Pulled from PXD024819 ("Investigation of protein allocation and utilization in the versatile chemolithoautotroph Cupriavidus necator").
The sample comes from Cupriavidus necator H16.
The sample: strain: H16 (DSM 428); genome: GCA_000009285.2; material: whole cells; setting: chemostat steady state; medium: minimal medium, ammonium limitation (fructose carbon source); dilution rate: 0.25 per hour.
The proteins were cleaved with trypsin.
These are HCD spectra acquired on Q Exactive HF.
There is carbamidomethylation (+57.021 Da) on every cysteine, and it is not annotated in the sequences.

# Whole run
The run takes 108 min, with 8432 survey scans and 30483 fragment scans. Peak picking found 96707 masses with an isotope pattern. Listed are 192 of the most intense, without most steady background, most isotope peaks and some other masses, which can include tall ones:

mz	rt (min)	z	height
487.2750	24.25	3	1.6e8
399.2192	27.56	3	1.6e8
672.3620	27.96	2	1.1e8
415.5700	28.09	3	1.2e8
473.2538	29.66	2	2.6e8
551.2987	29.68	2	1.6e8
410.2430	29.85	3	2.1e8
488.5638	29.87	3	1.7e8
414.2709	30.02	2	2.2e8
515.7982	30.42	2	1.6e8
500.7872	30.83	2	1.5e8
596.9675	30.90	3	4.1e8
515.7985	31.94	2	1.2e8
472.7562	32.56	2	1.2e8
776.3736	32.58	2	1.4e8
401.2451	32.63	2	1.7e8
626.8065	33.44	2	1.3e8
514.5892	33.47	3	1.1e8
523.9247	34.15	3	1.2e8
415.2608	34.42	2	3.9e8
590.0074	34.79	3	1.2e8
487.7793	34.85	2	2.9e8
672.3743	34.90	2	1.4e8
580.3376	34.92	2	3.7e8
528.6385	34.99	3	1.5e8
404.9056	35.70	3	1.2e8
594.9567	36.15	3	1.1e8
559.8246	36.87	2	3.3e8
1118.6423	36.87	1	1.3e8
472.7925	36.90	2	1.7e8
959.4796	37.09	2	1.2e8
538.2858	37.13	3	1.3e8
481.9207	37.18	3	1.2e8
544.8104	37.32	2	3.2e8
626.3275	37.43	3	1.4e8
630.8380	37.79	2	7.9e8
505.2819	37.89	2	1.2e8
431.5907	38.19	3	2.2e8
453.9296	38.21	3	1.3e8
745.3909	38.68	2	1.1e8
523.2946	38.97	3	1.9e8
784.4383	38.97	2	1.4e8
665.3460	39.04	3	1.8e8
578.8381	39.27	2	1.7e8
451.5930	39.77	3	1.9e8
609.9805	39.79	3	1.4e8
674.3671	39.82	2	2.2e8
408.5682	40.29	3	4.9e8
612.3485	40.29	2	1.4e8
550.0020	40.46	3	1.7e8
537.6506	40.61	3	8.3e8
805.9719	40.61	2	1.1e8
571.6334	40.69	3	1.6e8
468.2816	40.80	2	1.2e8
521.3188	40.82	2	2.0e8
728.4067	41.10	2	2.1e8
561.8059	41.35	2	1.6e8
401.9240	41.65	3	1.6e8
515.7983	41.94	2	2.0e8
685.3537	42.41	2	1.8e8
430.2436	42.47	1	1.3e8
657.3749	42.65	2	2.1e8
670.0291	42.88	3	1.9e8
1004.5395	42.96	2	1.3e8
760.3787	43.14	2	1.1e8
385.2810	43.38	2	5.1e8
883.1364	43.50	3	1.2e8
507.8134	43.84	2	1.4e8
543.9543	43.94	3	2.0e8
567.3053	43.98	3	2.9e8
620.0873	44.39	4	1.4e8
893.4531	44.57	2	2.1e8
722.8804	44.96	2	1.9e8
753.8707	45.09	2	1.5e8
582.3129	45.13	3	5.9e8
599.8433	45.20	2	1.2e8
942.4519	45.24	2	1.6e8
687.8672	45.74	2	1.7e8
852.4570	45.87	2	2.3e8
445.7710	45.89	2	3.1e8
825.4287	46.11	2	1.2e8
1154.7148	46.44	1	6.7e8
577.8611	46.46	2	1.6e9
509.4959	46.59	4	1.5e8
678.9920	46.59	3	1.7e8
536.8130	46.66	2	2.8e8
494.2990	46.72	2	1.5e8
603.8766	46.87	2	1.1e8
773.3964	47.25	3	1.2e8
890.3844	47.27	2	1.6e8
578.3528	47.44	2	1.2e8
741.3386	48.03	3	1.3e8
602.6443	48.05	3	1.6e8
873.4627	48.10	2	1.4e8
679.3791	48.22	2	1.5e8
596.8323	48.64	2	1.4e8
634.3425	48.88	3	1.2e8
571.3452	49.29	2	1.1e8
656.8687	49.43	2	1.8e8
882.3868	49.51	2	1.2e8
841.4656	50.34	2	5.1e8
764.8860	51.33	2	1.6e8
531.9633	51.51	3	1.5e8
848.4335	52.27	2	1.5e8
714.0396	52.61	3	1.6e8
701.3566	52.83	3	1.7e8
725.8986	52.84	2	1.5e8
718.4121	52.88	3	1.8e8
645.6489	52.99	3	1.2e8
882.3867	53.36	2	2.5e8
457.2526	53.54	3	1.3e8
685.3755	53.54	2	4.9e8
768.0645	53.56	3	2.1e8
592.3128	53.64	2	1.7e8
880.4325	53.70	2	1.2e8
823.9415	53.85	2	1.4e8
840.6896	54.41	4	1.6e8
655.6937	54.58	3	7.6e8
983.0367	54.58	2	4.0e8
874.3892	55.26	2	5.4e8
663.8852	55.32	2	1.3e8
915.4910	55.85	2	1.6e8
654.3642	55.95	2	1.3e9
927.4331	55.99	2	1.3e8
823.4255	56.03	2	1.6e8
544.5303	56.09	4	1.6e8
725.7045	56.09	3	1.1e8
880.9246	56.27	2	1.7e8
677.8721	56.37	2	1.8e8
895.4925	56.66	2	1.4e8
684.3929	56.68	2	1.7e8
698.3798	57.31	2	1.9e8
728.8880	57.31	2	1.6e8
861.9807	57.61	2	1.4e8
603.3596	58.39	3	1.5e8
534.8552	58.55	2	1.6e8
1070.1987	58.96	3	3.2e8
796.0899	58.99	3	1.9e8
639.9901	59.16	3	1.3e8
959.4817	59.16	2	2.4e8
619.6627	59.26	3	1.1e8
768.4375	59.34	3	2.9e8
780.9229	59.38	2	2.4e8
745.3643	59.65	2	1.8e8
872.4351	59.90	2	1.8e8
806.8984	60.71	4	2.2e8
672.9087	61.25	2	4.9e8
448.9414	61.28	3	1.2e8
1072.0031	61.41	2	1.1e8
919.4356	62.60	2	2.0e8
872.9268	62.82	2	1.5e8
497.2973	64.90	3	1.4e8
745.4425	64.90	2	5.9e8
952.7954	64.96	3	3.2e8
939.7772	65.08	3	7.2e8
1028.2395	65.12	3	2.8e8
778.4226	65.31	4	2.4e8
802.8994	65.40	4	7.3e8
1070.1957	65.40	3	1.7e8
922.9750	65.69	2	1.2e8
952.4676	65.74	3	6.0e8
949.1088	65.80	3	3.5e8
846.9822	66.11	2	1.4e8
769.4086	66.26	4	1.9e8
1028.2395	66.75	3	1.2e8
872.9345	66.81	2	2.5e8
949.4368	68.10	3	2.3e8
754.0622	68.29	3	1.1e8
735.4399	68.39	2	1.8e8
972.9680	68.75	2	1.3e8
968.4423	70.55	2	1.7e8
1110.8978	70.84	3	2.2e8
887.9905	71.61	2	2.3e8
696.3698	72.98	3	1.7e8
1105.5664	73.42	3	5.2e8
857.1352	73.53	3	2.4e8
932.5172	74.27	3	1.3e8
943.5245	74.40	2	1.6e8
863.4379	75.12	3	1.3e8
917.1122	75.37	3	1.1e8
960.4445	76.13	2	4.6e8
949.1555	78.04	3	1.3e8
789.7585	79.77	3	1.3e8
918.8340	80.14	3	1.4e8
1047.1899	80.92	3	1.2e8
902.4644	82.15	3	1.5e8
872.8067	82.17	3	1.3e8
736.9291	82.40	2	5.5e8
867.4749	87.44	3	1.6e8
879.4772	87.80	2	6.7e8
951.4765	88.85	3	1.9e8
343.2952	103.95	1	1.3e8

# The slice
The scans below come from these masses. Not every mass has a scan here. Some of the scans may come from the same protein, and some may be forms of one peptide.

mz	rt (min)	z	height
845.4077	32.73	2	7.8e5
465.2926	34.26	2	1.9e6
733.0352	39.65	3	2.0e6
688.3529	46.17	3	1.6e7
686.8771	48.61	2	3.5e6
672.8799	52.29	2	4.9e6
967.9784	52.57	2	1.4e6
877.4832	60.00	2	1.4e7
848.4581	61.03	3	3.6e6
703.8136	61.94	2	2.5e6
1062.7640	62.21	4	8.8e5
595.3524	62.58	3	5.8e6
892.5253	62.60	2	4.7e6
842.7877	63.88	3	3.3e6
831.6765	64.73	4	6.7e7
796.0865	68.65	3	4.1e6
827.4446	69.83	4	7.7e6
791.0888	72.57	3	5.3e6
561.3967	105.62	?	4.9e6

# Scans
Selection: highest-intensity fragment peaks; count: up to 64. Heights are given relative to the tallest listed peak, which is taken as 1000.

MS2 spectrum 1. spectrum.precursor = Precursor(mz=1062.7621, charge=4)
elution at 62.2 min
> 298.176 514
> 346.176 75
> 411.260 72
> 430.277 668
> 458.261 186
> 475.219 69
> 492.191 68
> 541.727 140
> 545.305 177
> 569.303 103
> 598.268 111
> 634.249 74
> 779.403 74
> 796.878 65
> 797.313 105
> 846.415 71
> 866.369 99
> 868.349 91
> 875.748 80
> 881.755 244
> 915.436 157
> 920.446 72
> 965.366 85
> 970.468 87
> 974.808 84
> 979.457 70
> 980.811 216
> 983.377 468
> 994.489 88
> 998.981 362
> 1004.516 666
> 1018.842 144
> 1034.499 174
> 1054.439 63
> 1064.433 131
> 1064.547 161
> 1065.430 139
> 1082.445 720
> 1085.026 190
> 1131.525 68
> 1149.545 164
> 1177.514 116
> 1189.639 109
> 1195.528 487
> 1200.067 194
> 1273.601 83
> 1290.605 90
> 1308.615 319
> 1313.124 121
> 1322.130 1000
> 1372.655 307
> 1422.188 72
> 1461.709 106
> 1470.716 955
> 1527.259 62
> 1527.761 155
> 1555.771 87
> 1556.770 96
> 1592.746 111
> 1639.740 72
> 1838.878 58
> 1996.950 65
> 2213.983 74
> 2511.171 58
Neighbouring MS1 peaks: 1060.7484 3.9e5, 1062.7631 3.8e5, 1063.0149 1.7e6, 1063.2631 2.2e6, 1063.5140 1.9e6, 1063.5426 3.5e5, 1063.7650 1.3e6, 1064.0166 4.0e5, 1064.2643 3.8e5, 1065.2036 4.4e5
Best hit: SEAAM[Oxidation]QYADVILPVTPFTETAGTFVNCEGKPQSFN[Deamidated]GVVR
Posterior probability: 99%
Lower-ranked matches: nothing close
Interpreted peaks:
- int PVT, 298.18
- int TPF, 346.18
- int LPVT, 411.26
- y4, 430.28
- int PFTE, 475.22
- y5, 545.31
- b6, 634.25
- y7, 779.40
- y14^2, 796.88
- b7, 797.31
- y15^2, 846.42
- b8, 868.35
- y24^3, 881.76
- y25^3, 915.44
- b9-18, 965.37
- y17^2, 970.47
- y27^3, 980.81
- b9, 983.38
- y18^2, 998.98
- y9, 1004.52
- y19^2, 1034.50
- b10-18, 1064.43
- b10-18 iso1, 1065.43
- b10, 1082.45
- y20^2, 1085.03
- b11-64, 1131.53
- y21^2, 1149.55
- b11-18, 1177.51
- y11, 1189.64
- b11, 1195.53
- y22^2, 1200.07
- y23^2, 1273.60
- b12-18, 1290.61
- b12, 1308.62
- y24-18^2, 1313.12
- y24^2, 1322.13
- y25^2, 1372.66
- y26^2, 1422.19
- y27-18^2, 1461.71
- y27^2, 1470.72
- y28^2, 1527.26
- y28^2 iso1, 1527.76
- y14, 1592.75
- y16, 1838.88
- y18, 1996.95

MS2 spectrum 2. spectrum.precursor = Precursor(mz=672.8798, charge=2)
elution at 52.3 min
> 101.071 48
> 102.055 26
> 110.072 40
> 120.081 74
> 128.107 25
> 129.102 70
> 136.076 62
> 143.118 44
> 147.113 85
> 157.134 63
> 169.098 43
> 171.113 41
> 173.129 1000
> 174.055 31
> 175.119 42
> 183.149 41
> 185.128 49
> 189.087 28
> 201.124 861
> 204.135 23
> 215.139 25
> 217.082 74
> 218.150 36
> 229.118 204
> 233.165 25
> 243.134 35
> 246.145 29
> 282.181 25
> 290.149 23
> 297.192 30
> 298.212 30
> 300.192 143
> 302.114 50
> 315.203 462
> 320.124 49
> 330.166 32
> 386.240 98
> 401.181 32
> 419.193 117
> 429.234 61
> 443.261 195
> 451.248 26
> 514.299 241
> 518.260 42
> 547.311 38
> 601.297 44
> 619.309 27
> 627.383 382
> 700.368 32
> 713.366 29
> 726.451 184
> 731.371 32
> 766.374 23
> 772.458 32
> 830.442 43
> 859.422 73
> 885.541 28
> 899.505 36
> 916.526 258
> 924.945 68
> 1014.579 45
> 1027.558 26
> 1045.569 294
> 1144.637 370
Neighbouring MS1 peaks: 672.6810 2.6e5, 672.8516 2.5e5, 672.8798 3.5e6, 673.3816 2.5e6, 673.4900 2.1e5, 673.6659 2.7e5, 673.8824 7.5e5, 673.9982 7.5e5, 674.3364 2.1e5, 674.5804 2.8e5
Best hit: TVVEW[Trp->Kynurenin]VLAGAPAK
Posterior probability: 90%
Lower-ranked matches: nothing close
Interpreted peaks:
- imm(E), 102.06
- y1-18, 129.10
- y1, 147.11
- int LA-28, 157.13
- int AP, 169.10
- a2, 173.13
- int LA, 185.13
- b2, 201.12
- y2, 218.15
- int VE, 229.12
- b3-18, 282.18
- int W[Trp->Kynurenin]V, 290.15
- y3-18, 297.19
- b3, 300.19
- int EW[Trp->Kynurenin]-18, 302.11
- y3, 315.20
- int EW[Trp->Kynurenin], 320.12
- y4, 386.24
- int VEW[Trp->Kynurenin]-18, 401.18
- int VEW[Trp->Kynurenin], 419.19
- b4, 429.23
- y5, 443.26
- y6, 514.30
- int VVEW[Trp->Kynurenin], 518.26
- b5-18, 601.30
- b5, 619.31
- y7, 627.38
- b6-18, 700.37
- y8, 726.45
- y9-17, 899.51
- y9, 916.53
- y10-18, 1027.56
- y10, 1045.57
- y11, 1144.64

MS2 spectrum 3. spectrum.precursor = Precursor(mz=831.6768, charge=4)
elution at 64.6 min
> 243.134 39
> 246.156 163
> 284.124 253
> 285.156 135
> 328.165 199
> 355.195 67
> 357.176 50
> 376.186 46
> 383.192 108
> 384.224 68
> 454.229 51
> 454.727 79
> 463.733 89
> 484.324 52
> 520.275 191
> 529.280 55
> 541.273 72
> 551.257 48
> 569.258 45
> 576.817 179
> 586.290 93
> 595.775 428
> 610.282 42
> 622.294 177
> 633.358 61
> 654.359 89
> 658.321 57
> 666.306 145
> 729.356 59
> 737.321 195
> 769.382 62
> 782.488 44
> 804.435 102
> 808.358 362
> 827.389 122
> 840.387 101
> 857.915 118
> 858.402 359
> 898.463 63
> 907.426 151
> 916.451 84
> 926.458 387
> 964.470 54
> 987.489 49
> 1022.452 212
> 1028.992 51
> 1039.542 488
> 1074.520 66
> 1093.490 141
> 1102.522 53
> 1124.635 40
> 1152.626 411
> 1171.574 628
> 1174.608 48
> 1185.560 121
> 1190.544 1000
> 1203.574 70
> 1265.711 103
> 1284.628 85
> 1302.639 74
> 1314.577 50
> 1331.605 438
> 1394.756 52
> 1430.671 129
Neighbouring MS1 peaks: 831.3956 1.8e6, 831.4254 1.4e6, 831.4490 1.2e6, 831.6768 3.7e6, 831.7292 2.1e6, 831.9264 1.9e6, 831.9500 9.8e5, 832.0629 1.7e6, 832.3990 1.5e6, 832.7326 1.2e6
Best hit: no peptide assigned
Seems to contain ions of: LRPEDESVLLIENVGNLVCPSAFDLGEAHK (4+), giving y5 541.27, y6 654.36, y7 769.38, b7 827.39, y8 916.45, b8 926.46, y9 987.49, b9 1039.54, y10 1074.52, b10 1152.63, y11 1171.57, b11 1265.71, y12 1331.61, b12 1394.76, y13 1430.67

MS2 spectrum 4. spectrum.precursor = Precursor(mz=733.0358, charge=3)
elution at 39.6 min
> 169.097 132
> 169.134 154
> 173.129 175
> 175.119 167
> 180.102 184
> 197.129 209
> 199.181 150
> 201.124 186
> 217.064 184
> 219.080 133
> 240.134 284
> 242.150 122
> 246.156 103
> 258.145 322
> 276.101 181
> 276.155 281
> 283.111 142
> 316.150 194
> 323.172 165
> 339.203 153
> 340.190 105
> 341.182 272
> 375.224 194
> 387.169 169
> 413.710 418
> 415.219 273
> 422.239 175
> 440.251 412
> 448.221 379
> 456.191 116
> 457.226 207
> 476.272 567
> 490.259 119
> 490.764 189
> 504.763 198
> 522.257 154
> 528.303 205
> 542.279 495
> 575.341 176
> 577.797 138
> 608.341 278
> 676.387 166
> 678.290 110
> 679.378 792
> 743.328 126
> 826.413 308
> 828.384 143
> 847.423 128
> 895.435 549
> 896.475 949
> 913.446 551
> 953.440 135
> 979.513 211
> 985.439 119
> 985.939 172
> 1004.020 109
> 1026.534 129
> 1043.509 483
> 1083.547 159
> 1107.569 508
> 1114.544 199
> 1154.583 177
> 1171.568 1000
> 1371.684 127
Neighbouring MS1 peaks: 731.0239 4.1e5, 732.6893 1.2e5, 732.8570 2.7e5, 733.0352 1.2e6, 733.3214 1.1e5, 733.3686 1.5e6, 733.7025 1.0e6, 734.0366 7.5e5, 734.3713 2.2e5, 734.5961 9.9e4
Best hit: VPAATPAAM[Oxidation]SLGAM[Oxidation]YGTVTVEK
Posterior probability: 55%
Lower-ranked matches: PVAATPAAM[Oxidation]SLGAM[Oxidation]YGTVTVEK (40%)
Interpreted peaks (top candidate):
- int PA, 169.10
- a2, 169.13
- int SL-28, 173.13
- b2, 197.13
- int SL, 201.12
- int AM[Oxidation], 219.08
- int PAA, 240.13
- int LGA, 242.15
- y2-18, 258.15
- int GAM[Oxidation], 276.10
- y2, 276.16
- b4, 339.20
- int PAAT, 341.18
- y3, 375.22
- int PAAM[Oxidation], 387.17
- b5-18, 422.24
- b5, 440.25
- y4, 476.27
- y9-64^2, 490.26
- y9^2, 522.26
- y5, 575.34
- b7, 608.34
- y6, 676.39
- b8, 679.38
- b9, 826.41
- b10-18, 895.44
- y8, 896.48
- b10, 913.45
- y9-64, 979.51
- b11, 1026.53
- y9, 1043.51
- b12, 1083.55
- y11-64, 1107.57
- y10, 1114.54
- b13, 1154.58
- y11, 1171.57
- y13, 1371.68

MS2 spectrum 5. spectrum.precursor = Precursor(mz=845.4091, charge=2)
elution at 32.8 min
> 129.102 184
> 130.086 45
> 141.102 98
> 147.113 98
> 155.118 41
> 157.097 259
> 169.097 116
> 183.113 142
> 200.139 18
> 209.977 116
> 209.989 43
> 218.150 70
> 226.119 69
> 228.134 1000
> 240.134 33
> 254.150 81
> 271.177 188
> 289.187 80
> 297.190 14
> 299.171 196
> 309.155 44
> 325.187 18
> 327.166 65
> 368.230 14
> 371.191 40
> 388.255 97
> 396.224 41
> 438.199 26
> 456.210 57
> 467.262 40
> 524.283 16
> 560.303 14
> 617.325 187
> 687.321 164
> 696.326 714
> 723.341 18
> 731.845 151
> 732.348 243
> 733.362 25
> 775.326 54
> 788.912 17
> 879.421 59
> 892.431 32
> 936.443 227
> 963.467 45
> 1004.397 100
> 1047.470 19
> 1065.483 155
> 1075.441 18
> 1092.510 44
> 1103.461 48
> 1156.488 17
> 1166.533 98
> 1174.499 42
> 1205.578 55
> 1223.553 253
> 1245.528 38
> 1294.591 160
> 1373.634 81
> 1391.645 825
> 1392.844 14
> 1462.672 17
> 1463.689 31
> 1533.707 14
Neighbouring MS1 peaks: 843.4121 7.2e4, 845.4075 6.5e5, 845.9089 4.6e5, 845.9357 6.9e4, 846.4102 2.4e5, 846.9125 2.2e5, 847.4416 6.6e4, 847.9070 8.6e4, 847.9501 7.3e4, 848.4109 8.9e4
Best hit: GVAAPAGTEGFDGGDVAAK
Posterior probability: 99%
Lower-ranked matches: nothing close
Interpreted peaks:
- a2, 129.10
- y1-17, 130.09
- int AP-28, 141.10
- y1, 147.11
- b2, 157.10
- int AP, 169.10
- a3, 200.14
- y2, 218.15
- int PAG, 226.12
- b3, 228.13
- int AAP, 240.13
- y3-18, 271.18
- y3, 289.19
- b4, 299.17
- int PAGT, 327.17
- a5, 368.23
- y4, 388.26
- b5, 396.22
- int PAGTE, 456.21
- b6, 467.26
- b7, 524.28
- y6, 560.30
- y7, 617.33
- y15-18^2, 687.32
- y15^2, 696.33
- y16^2, 731.85
- y8, 732.35
- y9, 879.42
- y10, 936.44
- y11-18, 1047.47
- y11, 1065.48
- y12, 1166.53
- y13, 1223.55
- y14, 1294.59
- y15-18, 1373.63
- y15, 1391.65
- y16, 1462.67
- y17, 1533.71

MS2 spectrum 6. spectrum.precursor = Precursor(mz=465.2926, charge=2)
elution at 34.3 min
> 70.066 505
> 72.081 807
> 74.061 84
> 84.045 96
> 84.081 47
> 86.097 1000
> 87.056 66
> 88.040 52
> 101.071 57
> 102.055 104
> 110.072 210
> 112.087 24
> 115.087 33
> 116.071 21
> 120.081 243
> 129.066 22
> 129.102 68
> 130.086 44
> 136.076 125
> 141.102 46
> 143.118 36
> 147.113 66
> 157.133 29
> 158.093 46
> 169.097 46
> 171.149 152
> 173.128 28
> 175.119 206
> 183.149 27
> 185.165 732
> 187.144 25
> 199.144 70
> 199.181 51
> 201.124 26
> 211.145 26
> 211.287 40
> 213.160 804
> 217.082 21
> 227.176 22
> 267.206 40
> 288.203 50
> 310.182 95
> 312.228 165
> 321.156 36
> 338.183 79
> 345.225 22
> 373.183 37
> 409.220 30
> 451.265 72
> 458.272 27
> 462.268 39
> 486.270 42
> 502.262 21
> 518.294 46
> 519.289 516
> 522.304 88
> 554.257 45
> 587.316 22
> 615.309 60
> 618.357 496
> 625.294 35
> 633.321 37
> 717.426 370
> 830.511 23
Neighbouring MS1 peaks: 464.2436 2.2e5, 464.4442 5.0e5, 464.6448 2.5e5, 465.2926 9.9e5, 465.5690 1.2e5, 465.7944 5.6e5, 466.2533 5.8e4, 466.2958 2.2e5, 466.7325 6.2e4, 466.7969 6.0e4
Best hit: VLVVGSSLR
Posterior probability: 99%
Lower-ranked matches: nothing close
Interpreted peaks:
- imm(V), 72.08
- imm(L/I), 86.10
- imm(R-17), 112.09
- y1-17, 158.09
- int VV-28, 171.15
- int SL-28, 173.13
- y1, 175.12
- a2, 185.17
- int VV, 199.14
- int SL, 201.12
- b2, 213.16
- y2, 288.20
- b3, 312.23
- y4, 462.27
- y5-17, 502.26
- y5, 519.29
- y6, 618.36
- y7, 717.43
- y8, 830.51

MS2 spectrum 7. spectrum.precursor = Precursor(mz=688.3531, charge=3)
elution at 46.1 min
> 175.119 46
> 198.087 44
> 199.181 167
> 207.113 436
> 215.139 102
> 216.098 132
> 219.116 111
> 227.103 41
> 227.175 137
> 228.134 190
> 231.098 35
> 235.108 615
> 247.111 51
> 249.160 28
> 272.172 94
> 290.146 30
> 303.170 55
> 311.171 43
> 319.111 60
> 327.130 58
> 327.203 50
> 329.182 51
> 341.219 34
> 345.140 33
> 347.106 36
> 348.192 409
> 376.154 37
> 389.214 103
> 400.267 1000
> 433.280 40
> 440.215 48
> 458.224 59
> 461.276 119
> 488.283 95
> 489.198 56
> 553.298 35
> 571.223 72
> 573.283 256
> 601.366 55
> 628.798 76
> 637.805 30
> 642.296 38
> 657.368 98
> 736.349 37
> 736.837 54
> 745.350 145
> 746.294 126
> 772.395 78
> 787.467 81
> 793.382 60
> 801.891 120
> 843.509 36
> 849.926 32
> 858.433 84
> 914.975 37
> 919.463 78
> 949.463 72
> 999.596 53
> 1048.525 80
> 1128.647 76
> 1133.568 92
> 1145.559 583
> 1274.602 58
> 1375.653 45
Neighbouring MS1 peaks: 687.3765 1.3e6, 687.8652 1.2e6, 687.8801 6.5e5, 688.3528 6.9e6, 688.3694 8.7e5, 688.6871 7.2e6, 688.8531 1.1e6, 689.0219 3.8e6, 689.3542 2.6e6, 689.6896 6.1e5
Best hit: AYILLNTEPEFDAADPRK
Posterior probability: 99%
Lower-ranked matches: nothing close
Interpreted peaks:
- int NT-18, 198.09
- int IL-28, 199.18
- a2, 207.11
- int NT, 216.10
- int EP, 227.10
- int IL, 227.18
- int LN, 228.13
- int TE, 231.10
- b2, 235.11
- int LNT-18, 311.17
- int NTE-18, 327.13
- int LNT, 329.18
- int LLN, 341.22
- int NTE, 345.14
- b3, 348.19
- y3, 400.27
- a4, 433.28
- int LNTE, 458.22
- b4, 461.28
- int PEFD, 489.20
- y10^2, 573.28
- y11-18^2, 628.80
- y11^2, 637.81
- y6, 657.37
- y13-18^2, 736.35
- y13-17^2, 736.84
- y13^2, 745.35
- y7, 772.40
- y14-17^2, 793.38
- y14^2, 801.89
- y15-17^2, 849.93
- y15^2, 858.43
- y16^2, 914.98
- y8, 919.46
- y10, 1145.56
- y11, 1274.60
- y12, 1375.65

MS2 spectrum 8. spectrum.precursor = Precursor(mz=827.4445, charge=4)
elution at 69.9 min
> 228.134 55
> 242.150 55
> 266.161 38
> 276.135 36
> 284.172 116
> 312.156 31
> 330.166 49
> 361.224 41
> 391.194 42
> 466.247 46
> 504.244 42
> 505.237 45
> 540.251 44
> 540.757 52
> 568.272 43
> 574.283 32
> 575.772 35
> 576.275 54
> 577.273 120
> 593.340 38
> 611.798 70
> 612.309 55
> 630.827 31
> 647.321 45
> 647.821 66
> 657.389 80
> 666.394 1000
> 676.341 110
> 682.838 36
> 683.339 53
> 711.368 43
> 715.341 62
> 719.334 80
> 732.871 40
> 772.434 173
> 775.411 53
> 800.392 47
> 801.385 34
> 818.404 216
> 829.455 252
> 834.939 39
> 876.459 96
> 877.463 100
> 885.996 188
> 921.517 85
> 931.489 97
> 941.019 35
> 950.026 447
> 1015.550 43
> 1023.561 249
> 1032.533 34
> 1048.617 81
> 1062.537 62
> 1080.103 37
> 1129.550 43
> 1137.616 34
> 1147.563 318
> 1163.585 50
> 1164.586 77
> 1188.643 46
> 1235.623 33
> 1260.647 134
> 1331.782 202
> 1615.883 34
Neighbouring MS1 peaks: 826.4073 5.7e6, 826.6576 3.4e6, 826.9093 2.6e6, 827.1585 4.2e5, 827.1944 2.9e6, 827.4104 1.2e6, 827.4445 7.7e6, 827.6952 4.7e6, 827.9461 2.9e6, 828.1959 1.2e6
Best hit: LGAFDSQVLTDLFGAINPDPRPAGLETLLHK picked at isotope +1
Posterior probability: 99%
Lower-ranked matches: nothing close
Interpreted peaks:
- int QV, 228.13
- b3, 242.15
- y2-18, 266.16
- int GAF, 276.14
- y2, 284.17
- int LTD-18, 312.16
- int LTD, 330.17
- b5, 504.24
- y12-18^2, 657.39
- y12^2, 666.39
- b7, 719.33
- y14^2, 772.43
- b8-18, 800.39
- b8-17, 801.39
- b8, 818.40
- y15^2, 829.46
- y16^2, 886.00
- y17^2, 921.52
- b9, 931.49
- y18-18^2, 941.02
- y18^2, 950.03
- y19^2, 1023.56
- b10, 1032.53
- y20^2, 1080.10
- b11-18, 1129.55
- y21^2, 1137.62
- b11, 1147.56
- b12, 1260.65
- y12, 1331.78

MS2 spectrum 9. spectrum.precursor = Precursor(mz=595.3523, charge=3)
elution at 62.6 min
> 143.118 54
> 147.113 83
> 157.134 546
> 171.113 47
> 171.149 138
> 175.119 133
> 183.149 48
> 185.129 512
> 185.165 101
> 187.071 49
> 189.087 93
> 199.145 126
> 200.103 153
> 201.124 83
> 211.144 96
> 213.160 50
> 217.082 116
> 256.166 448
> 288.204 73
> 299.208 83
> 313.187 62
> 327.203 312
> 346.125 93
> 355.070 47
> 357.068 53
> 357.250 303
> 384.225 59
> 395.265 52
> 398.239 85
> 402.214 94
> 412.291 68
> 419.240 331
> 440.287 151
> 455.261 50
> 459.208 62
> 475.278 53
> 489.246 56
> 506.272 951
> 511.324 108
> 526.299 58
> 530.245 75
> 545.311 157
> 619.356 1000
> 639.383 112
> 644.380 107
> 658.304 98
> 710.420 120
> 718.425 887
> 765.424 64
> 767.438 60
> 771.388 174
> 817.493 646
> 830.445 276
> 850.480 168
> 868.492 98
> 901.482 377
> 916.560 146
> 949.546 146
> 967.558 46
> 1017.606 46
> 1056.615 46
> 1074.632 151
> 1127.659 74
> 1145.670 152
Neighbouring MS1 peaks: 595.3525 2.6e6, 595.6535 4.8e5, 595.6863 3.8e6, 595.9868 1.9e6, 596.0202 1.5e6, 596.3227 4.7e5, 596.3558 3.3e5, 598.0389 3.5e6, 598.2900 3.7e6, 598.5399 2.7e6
Best hit: ALAALAQAGTVVVLSPFR
Posterior probability: 99%
Lower-ranked matches: nothing close
Interpreted peaks:
- a2, 157.13
- int VV-28, 171.15
- y1, 175.12
- b2, 185.13
- int VL-28, 185.17
- int VV, 199.15
- int AQ, 200.10
- int TV, 201.12
- int VL, 213.16
- b3, 256.17
- a4, 299.21
- int LAQ, 313.19
- b4, 327.20
- int ALAQ, 384.23
- y3-17, 402.21
- a5, 412.29
- y3, 419.24
- b5, 440.29
- y4-17, 489.25
- y4, 506.27
- b6, 511.32
- y5, 619.36
- b7, 639.38
- b8, 710.42
- y6, 718.43
- b9, 767.44
- y7, 817.49
- b10-18, 850.48
- b10, 868.49
- y8, 916.56
- b11-18, 949.55
- b11, 967.56
- y9, 1017.61
- y10-18, 1056.62
- y10, 1074.63
- y11-18, 1127.66
- y11, 1145.67

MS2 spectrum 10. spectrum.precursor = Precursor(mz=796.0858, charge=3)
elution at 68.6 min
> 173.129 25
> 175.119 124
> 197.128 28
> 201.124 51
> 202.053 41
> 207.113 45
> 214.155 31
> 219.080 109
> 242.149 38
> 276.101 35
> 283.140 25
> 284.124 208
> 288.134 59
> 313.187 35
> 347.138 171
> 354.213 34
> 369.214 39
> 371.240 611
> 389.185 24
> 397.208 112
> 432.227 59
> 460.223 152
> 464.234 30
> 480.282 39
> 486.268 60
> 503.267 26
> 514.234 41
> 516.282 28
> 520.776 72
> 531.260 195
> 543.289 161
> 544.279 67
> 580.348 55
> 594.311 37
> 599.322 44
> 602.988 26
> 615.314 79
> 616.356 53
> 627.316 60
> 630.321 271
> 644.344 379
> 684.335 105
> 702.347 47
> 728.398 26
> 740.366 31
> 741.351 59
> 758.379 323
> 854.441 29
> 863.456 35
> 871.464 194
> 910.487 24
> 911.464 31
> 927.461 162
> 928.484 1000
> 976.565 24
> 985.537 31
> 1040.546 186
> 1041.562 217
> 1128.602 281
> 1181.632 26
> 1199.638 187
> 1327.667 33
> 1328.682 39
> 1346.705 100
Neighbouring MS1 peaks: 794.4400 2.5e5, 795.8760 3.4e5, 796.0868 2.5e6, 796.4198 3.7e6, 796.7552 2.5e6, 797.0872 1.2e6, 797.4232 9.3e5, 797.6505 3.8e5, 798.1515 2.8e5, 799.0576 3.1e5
Best hit: AM[Oxidation]QIALPADLFASLGIQSGDPVR
Posterior probability: 99%
Lower-ranked matches: nothing close
Interpreted peaks:
- int SL-28, 173.13
- y1, 175.12
- int PV, 197.13
- int SL, 201.12
- int QI-28, 214.16
- b2, 219.08
- int QI, 242.15
- int M[Oxidation]Q, 276.10
- b3-64, 283.14
- int PAD, 284.12
- int QIA, 313.19
- b3, 347.14
- y3-17, 354.21
- y3, 371.24
- int M[Oxidation]QI, 389.19
- int LPAD, 397.21
- a4, 432.23
- b4, 460.22
- y4, 486.27
- a5, 503.27
- b5-17, 514.23
- b5, 531.26
- y5, 543.29
- int PADLF, 544.28
- b6-64, 580.35
- int PADLFA, 615.31
- b6-17, 627.32
- y6, 630.32
- b6, 644.34
- y7-18, 740.37
- y7-17, 741.35
- y7, 758.38
- y8-17, 854.44
- y8, 871.46
- y9-17, 911.46
- b9, 927.46
- y9, 928.48
- b10, 1040.55
- y10, 1041.56
- y11, 1128.60
- y12-18, 1181.63
- y12, 1199.64
- b13-18, 1327.67
- y13, 1346.71

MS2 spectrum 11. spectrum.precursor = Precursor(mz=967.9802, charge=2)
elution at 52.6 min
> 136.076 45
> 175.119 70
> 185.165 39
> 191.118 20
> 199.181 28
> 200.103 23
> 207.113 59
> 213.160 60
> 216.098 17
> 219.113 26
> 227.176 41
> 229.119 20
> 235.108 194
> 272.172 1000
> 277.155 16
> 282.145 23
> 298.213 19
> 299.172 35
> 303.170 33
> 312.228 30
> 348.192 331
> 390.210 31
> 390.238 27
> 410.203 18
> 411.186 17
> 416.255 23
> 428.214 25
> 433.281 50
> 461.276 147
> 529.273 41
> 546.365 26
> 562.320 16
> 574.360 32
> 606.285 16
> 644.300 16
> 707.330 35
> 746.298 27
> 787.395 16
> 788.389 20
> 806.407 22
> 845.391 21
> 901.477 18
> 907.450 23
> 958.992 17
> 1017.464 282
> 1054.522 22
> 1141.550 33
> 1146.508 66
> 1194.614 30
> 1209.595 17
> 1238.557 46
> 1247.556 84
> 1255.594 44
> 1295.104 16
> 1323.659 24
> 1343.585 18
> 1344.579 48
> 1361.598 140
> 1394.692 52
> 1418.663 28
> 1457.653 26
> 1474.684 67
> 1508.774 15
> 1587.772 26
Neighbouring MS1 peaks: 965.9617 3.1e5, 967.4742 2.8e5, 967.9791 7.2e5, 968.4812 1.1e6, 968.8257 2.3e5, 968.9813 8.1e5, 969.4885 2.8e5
Against scan 7, the neutral mass is about 128.09 Da lighter. Shared peaks include scan 7's b2, b3 and b4. Moved by the same mass: scan 7's y3 to 272.17 (y2 here), y6 to 529.27 (y5 here), y7 to 644.30 (y6 here), y10 to 1017.46 (y9 here), y11 to 1146.51 (y10 here).
Best hit: AYILLNTEPEFDAADPR
Posterior probability: 99%
Lower-ranked matches: nothing close
Interpreted peaks:
- imm(Y), 136.08
- y1, 175.12
- int IL-28, 199.18
- a2, 207.11
- int NT, 216.10
- int IL, 227.18
- b2, 235.11
- y2, 272.17
- int YI, 277.16
- b3, 348.19
- int YIL, 390.24
- a4, 433.28
- b4, 461.28
- y5, 529.27
- a5, 546.37
- b5, 574.36
- y6, 644.30
- y9, 1017.46
- y10, 1146.51
- y11, 1247.56
- y12-18, 1343.59
- y12-17, 1344.58
- y12, 1361.60
- y13-17, 1457.65
- y13, 1474.68
- y14, 1587.77

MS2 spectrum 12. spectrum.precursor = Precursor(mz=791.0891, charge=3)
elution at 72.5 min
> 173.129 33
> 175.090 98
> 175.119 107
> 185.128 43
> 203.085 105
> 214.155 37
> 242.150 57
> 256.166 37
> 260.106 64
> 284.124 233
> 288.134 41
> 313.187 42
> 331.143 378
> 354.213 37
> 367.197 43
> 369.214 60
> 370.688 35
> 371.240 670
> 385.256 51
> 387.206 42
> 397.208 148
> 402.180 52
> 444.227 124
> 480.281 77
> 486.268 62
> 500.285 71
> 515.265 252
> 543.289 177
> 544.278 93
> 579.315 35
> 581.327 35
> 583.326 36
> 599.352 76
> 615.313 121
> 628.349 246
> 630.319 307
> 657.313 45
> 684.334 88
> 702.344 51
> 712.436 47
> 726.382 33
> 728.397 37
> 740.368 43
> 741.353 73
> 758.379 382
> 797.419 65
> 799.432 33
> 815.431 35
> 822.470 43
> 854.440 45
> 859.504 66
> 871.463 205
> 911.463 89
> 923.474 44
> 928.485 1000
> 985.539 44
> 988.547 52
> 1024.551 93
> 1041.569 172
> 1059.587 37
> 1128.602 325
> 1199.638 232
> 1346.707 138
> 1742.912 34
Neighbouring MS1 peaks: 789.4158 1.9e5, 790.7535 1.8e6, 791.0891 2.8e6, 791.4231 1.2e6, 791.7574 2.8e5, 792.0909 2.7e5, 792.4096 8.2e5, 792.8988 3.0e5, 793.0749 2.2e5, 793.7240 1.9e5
Best hit: AMQIALPADLFASLGIQSGDPVR picked at isotope +1
Posterior probability: 99%
Lower-ranked matches: nothing close
Interpreted peaks:
- a2, 175.09
- y1, 175.12
- int IA, 185.13
- b2, 203.09
- int QI-28, 214.16
- int QI, 242.15
- int MQ, 260.11
- int PAD, 284.12
- int QIA, 313.19
- b3, 331.14
- y3-17, 354.21
- y7-18^2, 370.69
- y3, 371.24
- int LPAD, 397.21
- b4, 444.23
- y4, 486.27
- b5, 515.27
- y5, 543.29
- int PADLF, 544.28
- int PADLFA, 615.31
- b6, 628.35
- y6, 630.32
- y7-18, 740.37
- y7-17, 741.35
- y7, 758.38
- y8-17, 854.44
- y8, 871.46
- b9, 911.46
- y9, 928.49
- b10, 1024.55
- y10, 1041.57
- y11, 1128.60
- y12, 1199.64
- y13, 1346.71
- y17, 1742.91

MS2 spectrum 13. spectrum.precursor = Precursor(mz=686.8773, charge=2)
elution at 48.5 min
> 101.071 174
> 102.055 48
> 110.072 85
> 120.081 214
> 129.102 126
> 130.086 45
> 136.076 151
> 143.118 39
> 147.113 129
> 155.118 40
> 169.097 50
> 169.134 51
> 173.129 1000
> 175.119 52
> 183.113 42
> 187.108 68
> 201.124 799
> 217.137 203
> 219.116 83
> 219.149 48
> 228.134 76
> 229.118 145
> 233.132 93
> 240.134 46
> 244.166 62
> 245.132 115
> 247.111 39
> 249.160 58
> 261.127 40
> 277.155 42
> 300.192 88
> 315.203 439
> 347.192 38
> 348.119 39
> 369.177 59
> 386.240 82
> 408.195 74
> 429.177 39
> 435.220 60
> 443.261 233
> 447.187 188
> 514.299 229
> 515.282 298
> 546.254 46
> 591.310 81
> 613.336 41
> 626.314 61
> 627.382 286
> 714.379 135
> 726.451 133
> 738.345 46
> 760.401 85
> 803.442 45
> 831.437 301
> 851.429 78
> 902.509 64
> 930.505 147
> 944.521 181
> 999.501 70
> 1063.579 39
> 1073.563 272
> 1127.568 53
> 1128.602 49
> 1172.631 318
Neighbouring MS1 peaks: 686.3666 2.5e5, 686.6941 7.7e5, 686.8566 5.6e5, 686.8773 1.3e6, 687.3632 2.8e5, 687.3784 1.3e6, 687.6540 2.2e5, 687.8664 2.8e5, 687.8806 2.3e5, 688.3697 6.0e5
Against scan 2, the neutral mass is about 27.99 Da heavier. Recurring here: scan 2's b3, y1, y3, y4, y5, y6, y7 and y8. Moved by the same mass: that scan's y9 to 944.52, y10 to 1073.56, y11 to 1172.63.
Best hit: TVVEW[Dioxidation]VLAGAPAK
Posterior probability: 90%
Lower-ranked matches: nothing close
Interpreted peaks:
- imm(E), 102.06
- y1-18, 129.10
- y1-17, 130.09
- y1, 147.11
- int AP, 169.10
- a2, 173.13
- b2-18, 183.11
- b2, 201.12
- int VE, 229.12
- int APA, 240.13
- b3, 300.19
- y3, 315.20
- int EW[Dioxidation], 348.12
- y4, 386.24
- int VEW[Dioxidation]-18, 429.18
- y5, 443.26
- int VEW[Dioxidation], 447.19
- y6, 514.30
- int VVEW[Dioxidation], 546.25
- y7, 627.38
- y8, 726.45
- y9, 944.52
- y10, 1073.56
- y11, 1172.63

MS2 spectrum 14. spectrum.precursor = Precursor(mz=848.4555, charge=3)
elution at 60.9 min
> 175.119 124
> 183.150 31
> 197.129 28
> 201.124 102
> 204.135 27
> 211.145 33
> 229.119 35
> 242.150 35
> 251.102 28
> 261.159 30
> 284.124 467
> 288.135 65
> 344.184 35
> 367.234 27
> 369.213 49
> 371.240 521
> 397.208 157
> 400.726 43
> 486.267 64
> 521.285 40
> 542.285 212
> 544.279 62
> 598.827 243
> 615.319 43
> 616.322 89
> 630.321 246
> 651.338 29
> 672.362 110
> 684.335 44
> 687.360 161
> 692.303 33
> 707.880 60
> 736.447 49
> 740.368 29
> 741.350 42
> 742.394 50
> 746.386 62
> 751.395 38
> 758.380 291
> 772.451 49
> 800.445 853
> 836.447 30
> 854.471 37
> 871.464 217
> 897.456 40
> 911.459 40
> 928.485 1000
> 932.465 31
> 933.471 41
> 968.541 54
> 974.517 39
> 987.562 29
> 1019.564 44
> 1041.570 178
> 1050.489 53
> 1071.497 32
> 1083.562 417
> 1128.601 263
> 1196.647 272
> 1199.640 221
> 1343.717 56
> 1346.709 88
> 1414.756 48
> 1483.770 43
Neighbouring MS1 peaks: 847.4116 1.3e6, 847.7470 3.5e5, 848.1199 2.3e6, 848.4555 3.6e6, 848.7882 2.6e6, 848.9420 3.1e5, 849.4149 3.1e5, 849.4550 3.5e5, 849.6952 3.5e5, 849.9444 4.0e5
Best hit: RAM[Oxidation]QIALPADLFASLGIQSGDPVR picked at isotope +1
Posterior probability: 99%
Lower-ranked matches: nothing close
Interpreted peaks:
- y1, 175.12
- int LP-28, 183.15
- int PV, 197.13
- int SL, 201.12
- int LP, 211.15
- int DL, 229.12
- int QI, 242.15
- int LF, 261.16
- int PAD, 284.12
- b6^2, 344.18
- y3, 371.24
- int LPAD, 397.21
- b7^2, 400.73
- y4, 486.27
- y10^2, 521.29
- b10^2, 542.29
- int PADLF, 544.28
- b11^2, 598.83
- b5, 616.32
- y6, 630.32
- b12^2, 672.36
- b6, 687.36
- b13^2, 707.88
- b7-64, 736.45
- y7-18, 740.37
- y7-17, 741.35
- b14-18^2, 742.39
- b14^2, 751.40
- y7, 758.38
- a7, 772.45
- b7, 800.45
- b16^2, 836.45
- y8, 871.46
- y9-17, 911.46
- y9, 928.49
- b9, 968.54
- b10-64, 1019.56
- y10, 1041.57
- b10, 1083.56
- y11, 1128.60
- b11, 1196.65
- y12, 1199.64
- b12, 1343.72
- y13, 1346.71
- b13, 1414.76
- b14-18, 1483.77

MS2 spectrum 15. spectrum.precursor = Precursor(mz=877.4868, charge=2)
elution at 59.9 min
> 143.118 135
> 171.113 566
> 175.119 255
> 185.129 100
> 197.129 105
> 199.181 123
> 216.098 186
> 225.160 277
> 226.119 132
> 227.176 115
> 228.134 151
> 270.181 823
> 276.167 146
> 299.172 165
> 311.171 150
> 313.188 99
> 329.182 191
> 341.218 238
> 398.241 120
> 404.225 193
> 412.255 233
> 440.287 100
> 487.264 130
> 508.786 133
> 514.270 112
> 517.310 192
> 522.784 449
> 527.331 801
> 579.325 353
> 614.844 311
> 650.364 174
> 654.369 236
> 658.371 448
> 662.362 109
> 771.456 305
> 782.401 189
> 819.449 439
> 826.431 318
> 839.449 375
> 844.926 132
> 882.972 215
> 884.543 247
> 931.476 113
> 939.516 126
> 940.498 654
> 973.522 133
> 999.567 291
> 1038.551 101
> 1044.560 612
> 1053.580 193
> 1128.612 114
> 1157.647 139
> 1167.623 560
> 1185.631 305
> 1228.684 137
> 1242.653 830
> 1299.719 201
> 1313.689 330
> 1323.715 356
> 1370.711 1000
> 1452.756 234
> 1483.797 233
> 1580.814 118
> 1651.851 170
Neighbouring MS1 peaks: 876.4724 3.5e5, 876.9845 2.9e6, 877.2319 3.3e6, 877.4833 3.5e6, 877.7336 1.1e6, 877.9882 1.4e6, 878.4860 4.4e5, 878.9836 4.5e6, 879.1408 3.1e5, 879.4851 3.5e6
Best hit: VAVLGAGGEDLLMPLAAR picked at isotope +1
Posterior probability: 99%
Lower-ranked matches: nothing close
Interpreted peaks:
- a2, 143.12
- b2, 171.11
- y1, 175.12
- int LA, 185.13
- int LL-28, 199.18
- int LL, 227.18
- b3, 270.18
- int LGAG, 299.17
- int AVLG, 341.22
- b5, 440.29
- y5, 527.33
- y6, 658.37
- y7, 771.46
- y8, 884.54
- y9, 999.57
- y10, 1128.61
- y11-18, 1167.62
- y11, 1185.63
- y12, 1242.65
- y13, 1313.69
- y14, 1370.71
- y15, 1483.80

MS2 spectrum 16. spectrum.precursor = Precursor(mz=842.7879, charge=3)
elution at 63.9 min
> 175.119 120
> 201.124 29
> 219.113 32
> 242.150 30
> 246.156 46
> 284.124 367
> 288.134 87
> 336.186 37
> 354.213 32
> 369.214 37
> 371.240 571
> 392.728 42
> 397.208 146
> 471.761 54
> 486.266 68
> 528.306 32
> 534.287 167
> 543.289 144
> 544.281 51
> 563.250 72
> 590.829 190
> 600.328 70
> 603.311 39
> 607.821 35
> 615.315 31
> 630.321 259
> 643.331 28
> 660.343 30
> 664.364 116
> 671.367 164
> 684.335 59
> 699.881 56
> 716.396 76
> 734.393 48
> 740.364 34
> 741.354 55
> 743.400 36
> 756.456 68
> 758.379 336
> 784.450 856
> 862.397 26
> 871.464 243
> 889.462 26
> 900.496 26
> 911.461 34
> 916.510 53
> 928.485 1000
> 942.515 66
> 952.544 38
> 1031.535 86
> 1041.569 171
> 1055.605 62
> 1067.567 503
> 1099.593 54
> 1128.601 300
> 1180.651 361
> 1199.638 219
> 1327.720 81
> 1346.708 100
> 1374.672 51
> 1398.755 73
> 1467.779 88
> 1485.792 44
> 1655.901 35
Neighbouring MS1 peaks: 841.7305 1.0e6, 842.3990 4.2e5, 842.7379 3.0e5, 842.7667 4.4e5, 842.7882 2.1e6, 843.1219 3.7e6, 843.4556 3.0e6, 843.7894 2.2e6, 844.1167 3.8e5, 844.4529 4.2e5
Against scan 10, the neutral mass is about 140.11 Da heavier. Shared peaks include scan 10's y6, y7, y8, y9, y10, y11, y12 and y13. Moved by the same mass: that scan's b4 to 600.33 (b5 here), b5 to 671.37 (b6 here), b6 to 784.45 (b7 here), b9 to 1067.57 (b10 here), b10 to 1180.65 (b11 here).
Best hit: RAMQIALPADLFASLGIQSGDPVR
Posterior probability: 99%
Lower-ranked matches: nothing close
Interpreted peaks:
- y1, 175.12
- int SL, 201.12
- int FA, 219.11
- int QI, 242.15
- int PAD, 284.12
- b6^2, 336.19
- y3-17, 354.21
- y3, 371.24
- b7^2, 392.73
- int LPAD, 397.21
- y4, 486.27
- b10^2, 534.29
- y5, 543.29
- b11^2, 590.83
- b5, 600.33
- int PADLFA, 615.32
- y6, 630.32
- b12^2, 664.36
- b6, 671.37
- b13^2, 699.88
- b14-18^2, 734.39
- y7-18, 740.36
- y7-17, 741.35
- b14^2, 743.40
- a7, 756.46
- y7, 758.38
- b7, 784.45
- y8, 871.46
- y9-17, 911.46
- y9, 928.49
- b9, 952.54
- y10, 1041.57
- b10, 1067.57
- y11, 1128.60
- b11, 1180.65
- y12, 1199.64
- b12, 1327.72
- y13, 1346.71
- b13, 1398.76
- b14-18, 1467.78
- b14, 1485.79
- b16, 1655.90
Further peaks fit a co-eluting peptide: VQRPLNYAIVDEVDSILIDEAR (3+), giving y2 246.16, y5 603.31, y6 716.40, y8 916.51, b8 942.52, y9 1031.54, b9 1055.61, y12 1374.67

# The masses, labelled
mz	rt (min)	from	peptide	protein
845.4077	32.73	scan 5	GVAAPAGTEGFDGGDVAAK	nuoG
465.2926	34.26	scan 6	VLVVGSSLR	nuoG
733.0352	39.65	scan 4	VPAATPAAM[Oxidation]SLGAM[Oxidation]YGTVTVEK (uncertain)	nuoG, if the peptide is right
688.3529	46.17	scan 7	AYILLNTEPEFDAADPRK	nuoG
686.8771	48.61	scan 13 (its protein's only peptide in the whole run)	TVVEW[Dioxidation]VLAGAPAK	C-type cytochrome (Q0K5U3) (rests on one peptide)
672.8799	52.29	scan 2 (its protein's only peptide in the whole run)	TVVEW[Trp->Kynurenin]VLAGAPAK	C-type cytochrome (Q0K5U3) (rests on one peptide)
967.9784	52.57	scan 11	AYILLNTEPEFDAADPR	nuoG
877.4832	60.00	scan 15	VAVLGAGGEDLLMPLAAR picked at isotope +1	nuoG
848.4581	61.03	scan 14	RAM[Oxidation]QIALPADLFASLGIQSGDPVR picked at isotope +1	nuoG
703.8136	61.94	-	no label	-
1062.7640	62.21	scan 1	SEAAM[Oxidation]QYADVILPVTPFTETAGTFVNCEGKPQSFN[Deamidated]GVVR	nuoG
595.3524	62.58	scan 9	ALAALAQAGTVVVLSPFR	nuoG
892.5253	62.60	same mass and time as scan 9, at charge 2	ALAALAQAGTVVVLSPFR	nuoG
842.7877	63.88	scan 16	RAMQIALPADLFASLGIQSGDPVR	nuoG
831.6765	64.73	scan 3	no label	-
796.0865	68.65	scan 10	AM[Oxidation]QIALPADLFASLGIQSGDPVR	nuoG
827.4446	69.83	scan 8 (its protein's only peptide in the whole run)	LGAFDSQVLTDLFGAINPDPRPAGLETLLHK picked at isotope +1	PHG365 (rests on one peptide)
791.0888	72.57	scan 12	AMQIALPADLFASLGIQSGDPVR picked at isotope +1	nuoG
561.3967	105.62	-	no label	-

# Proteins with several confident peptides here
- Scans 1, 5, 6, 7, 9, 10, 11, 12, 14, 15 and 16: 9 peptides of NADH-quinone oxidoreductase (nuoG, Q0KCS4). These scans cover residues 373-381, 401-418, 442-460, 539-613 and 705-728 of its 788 residues. Scan 4 may belong here too.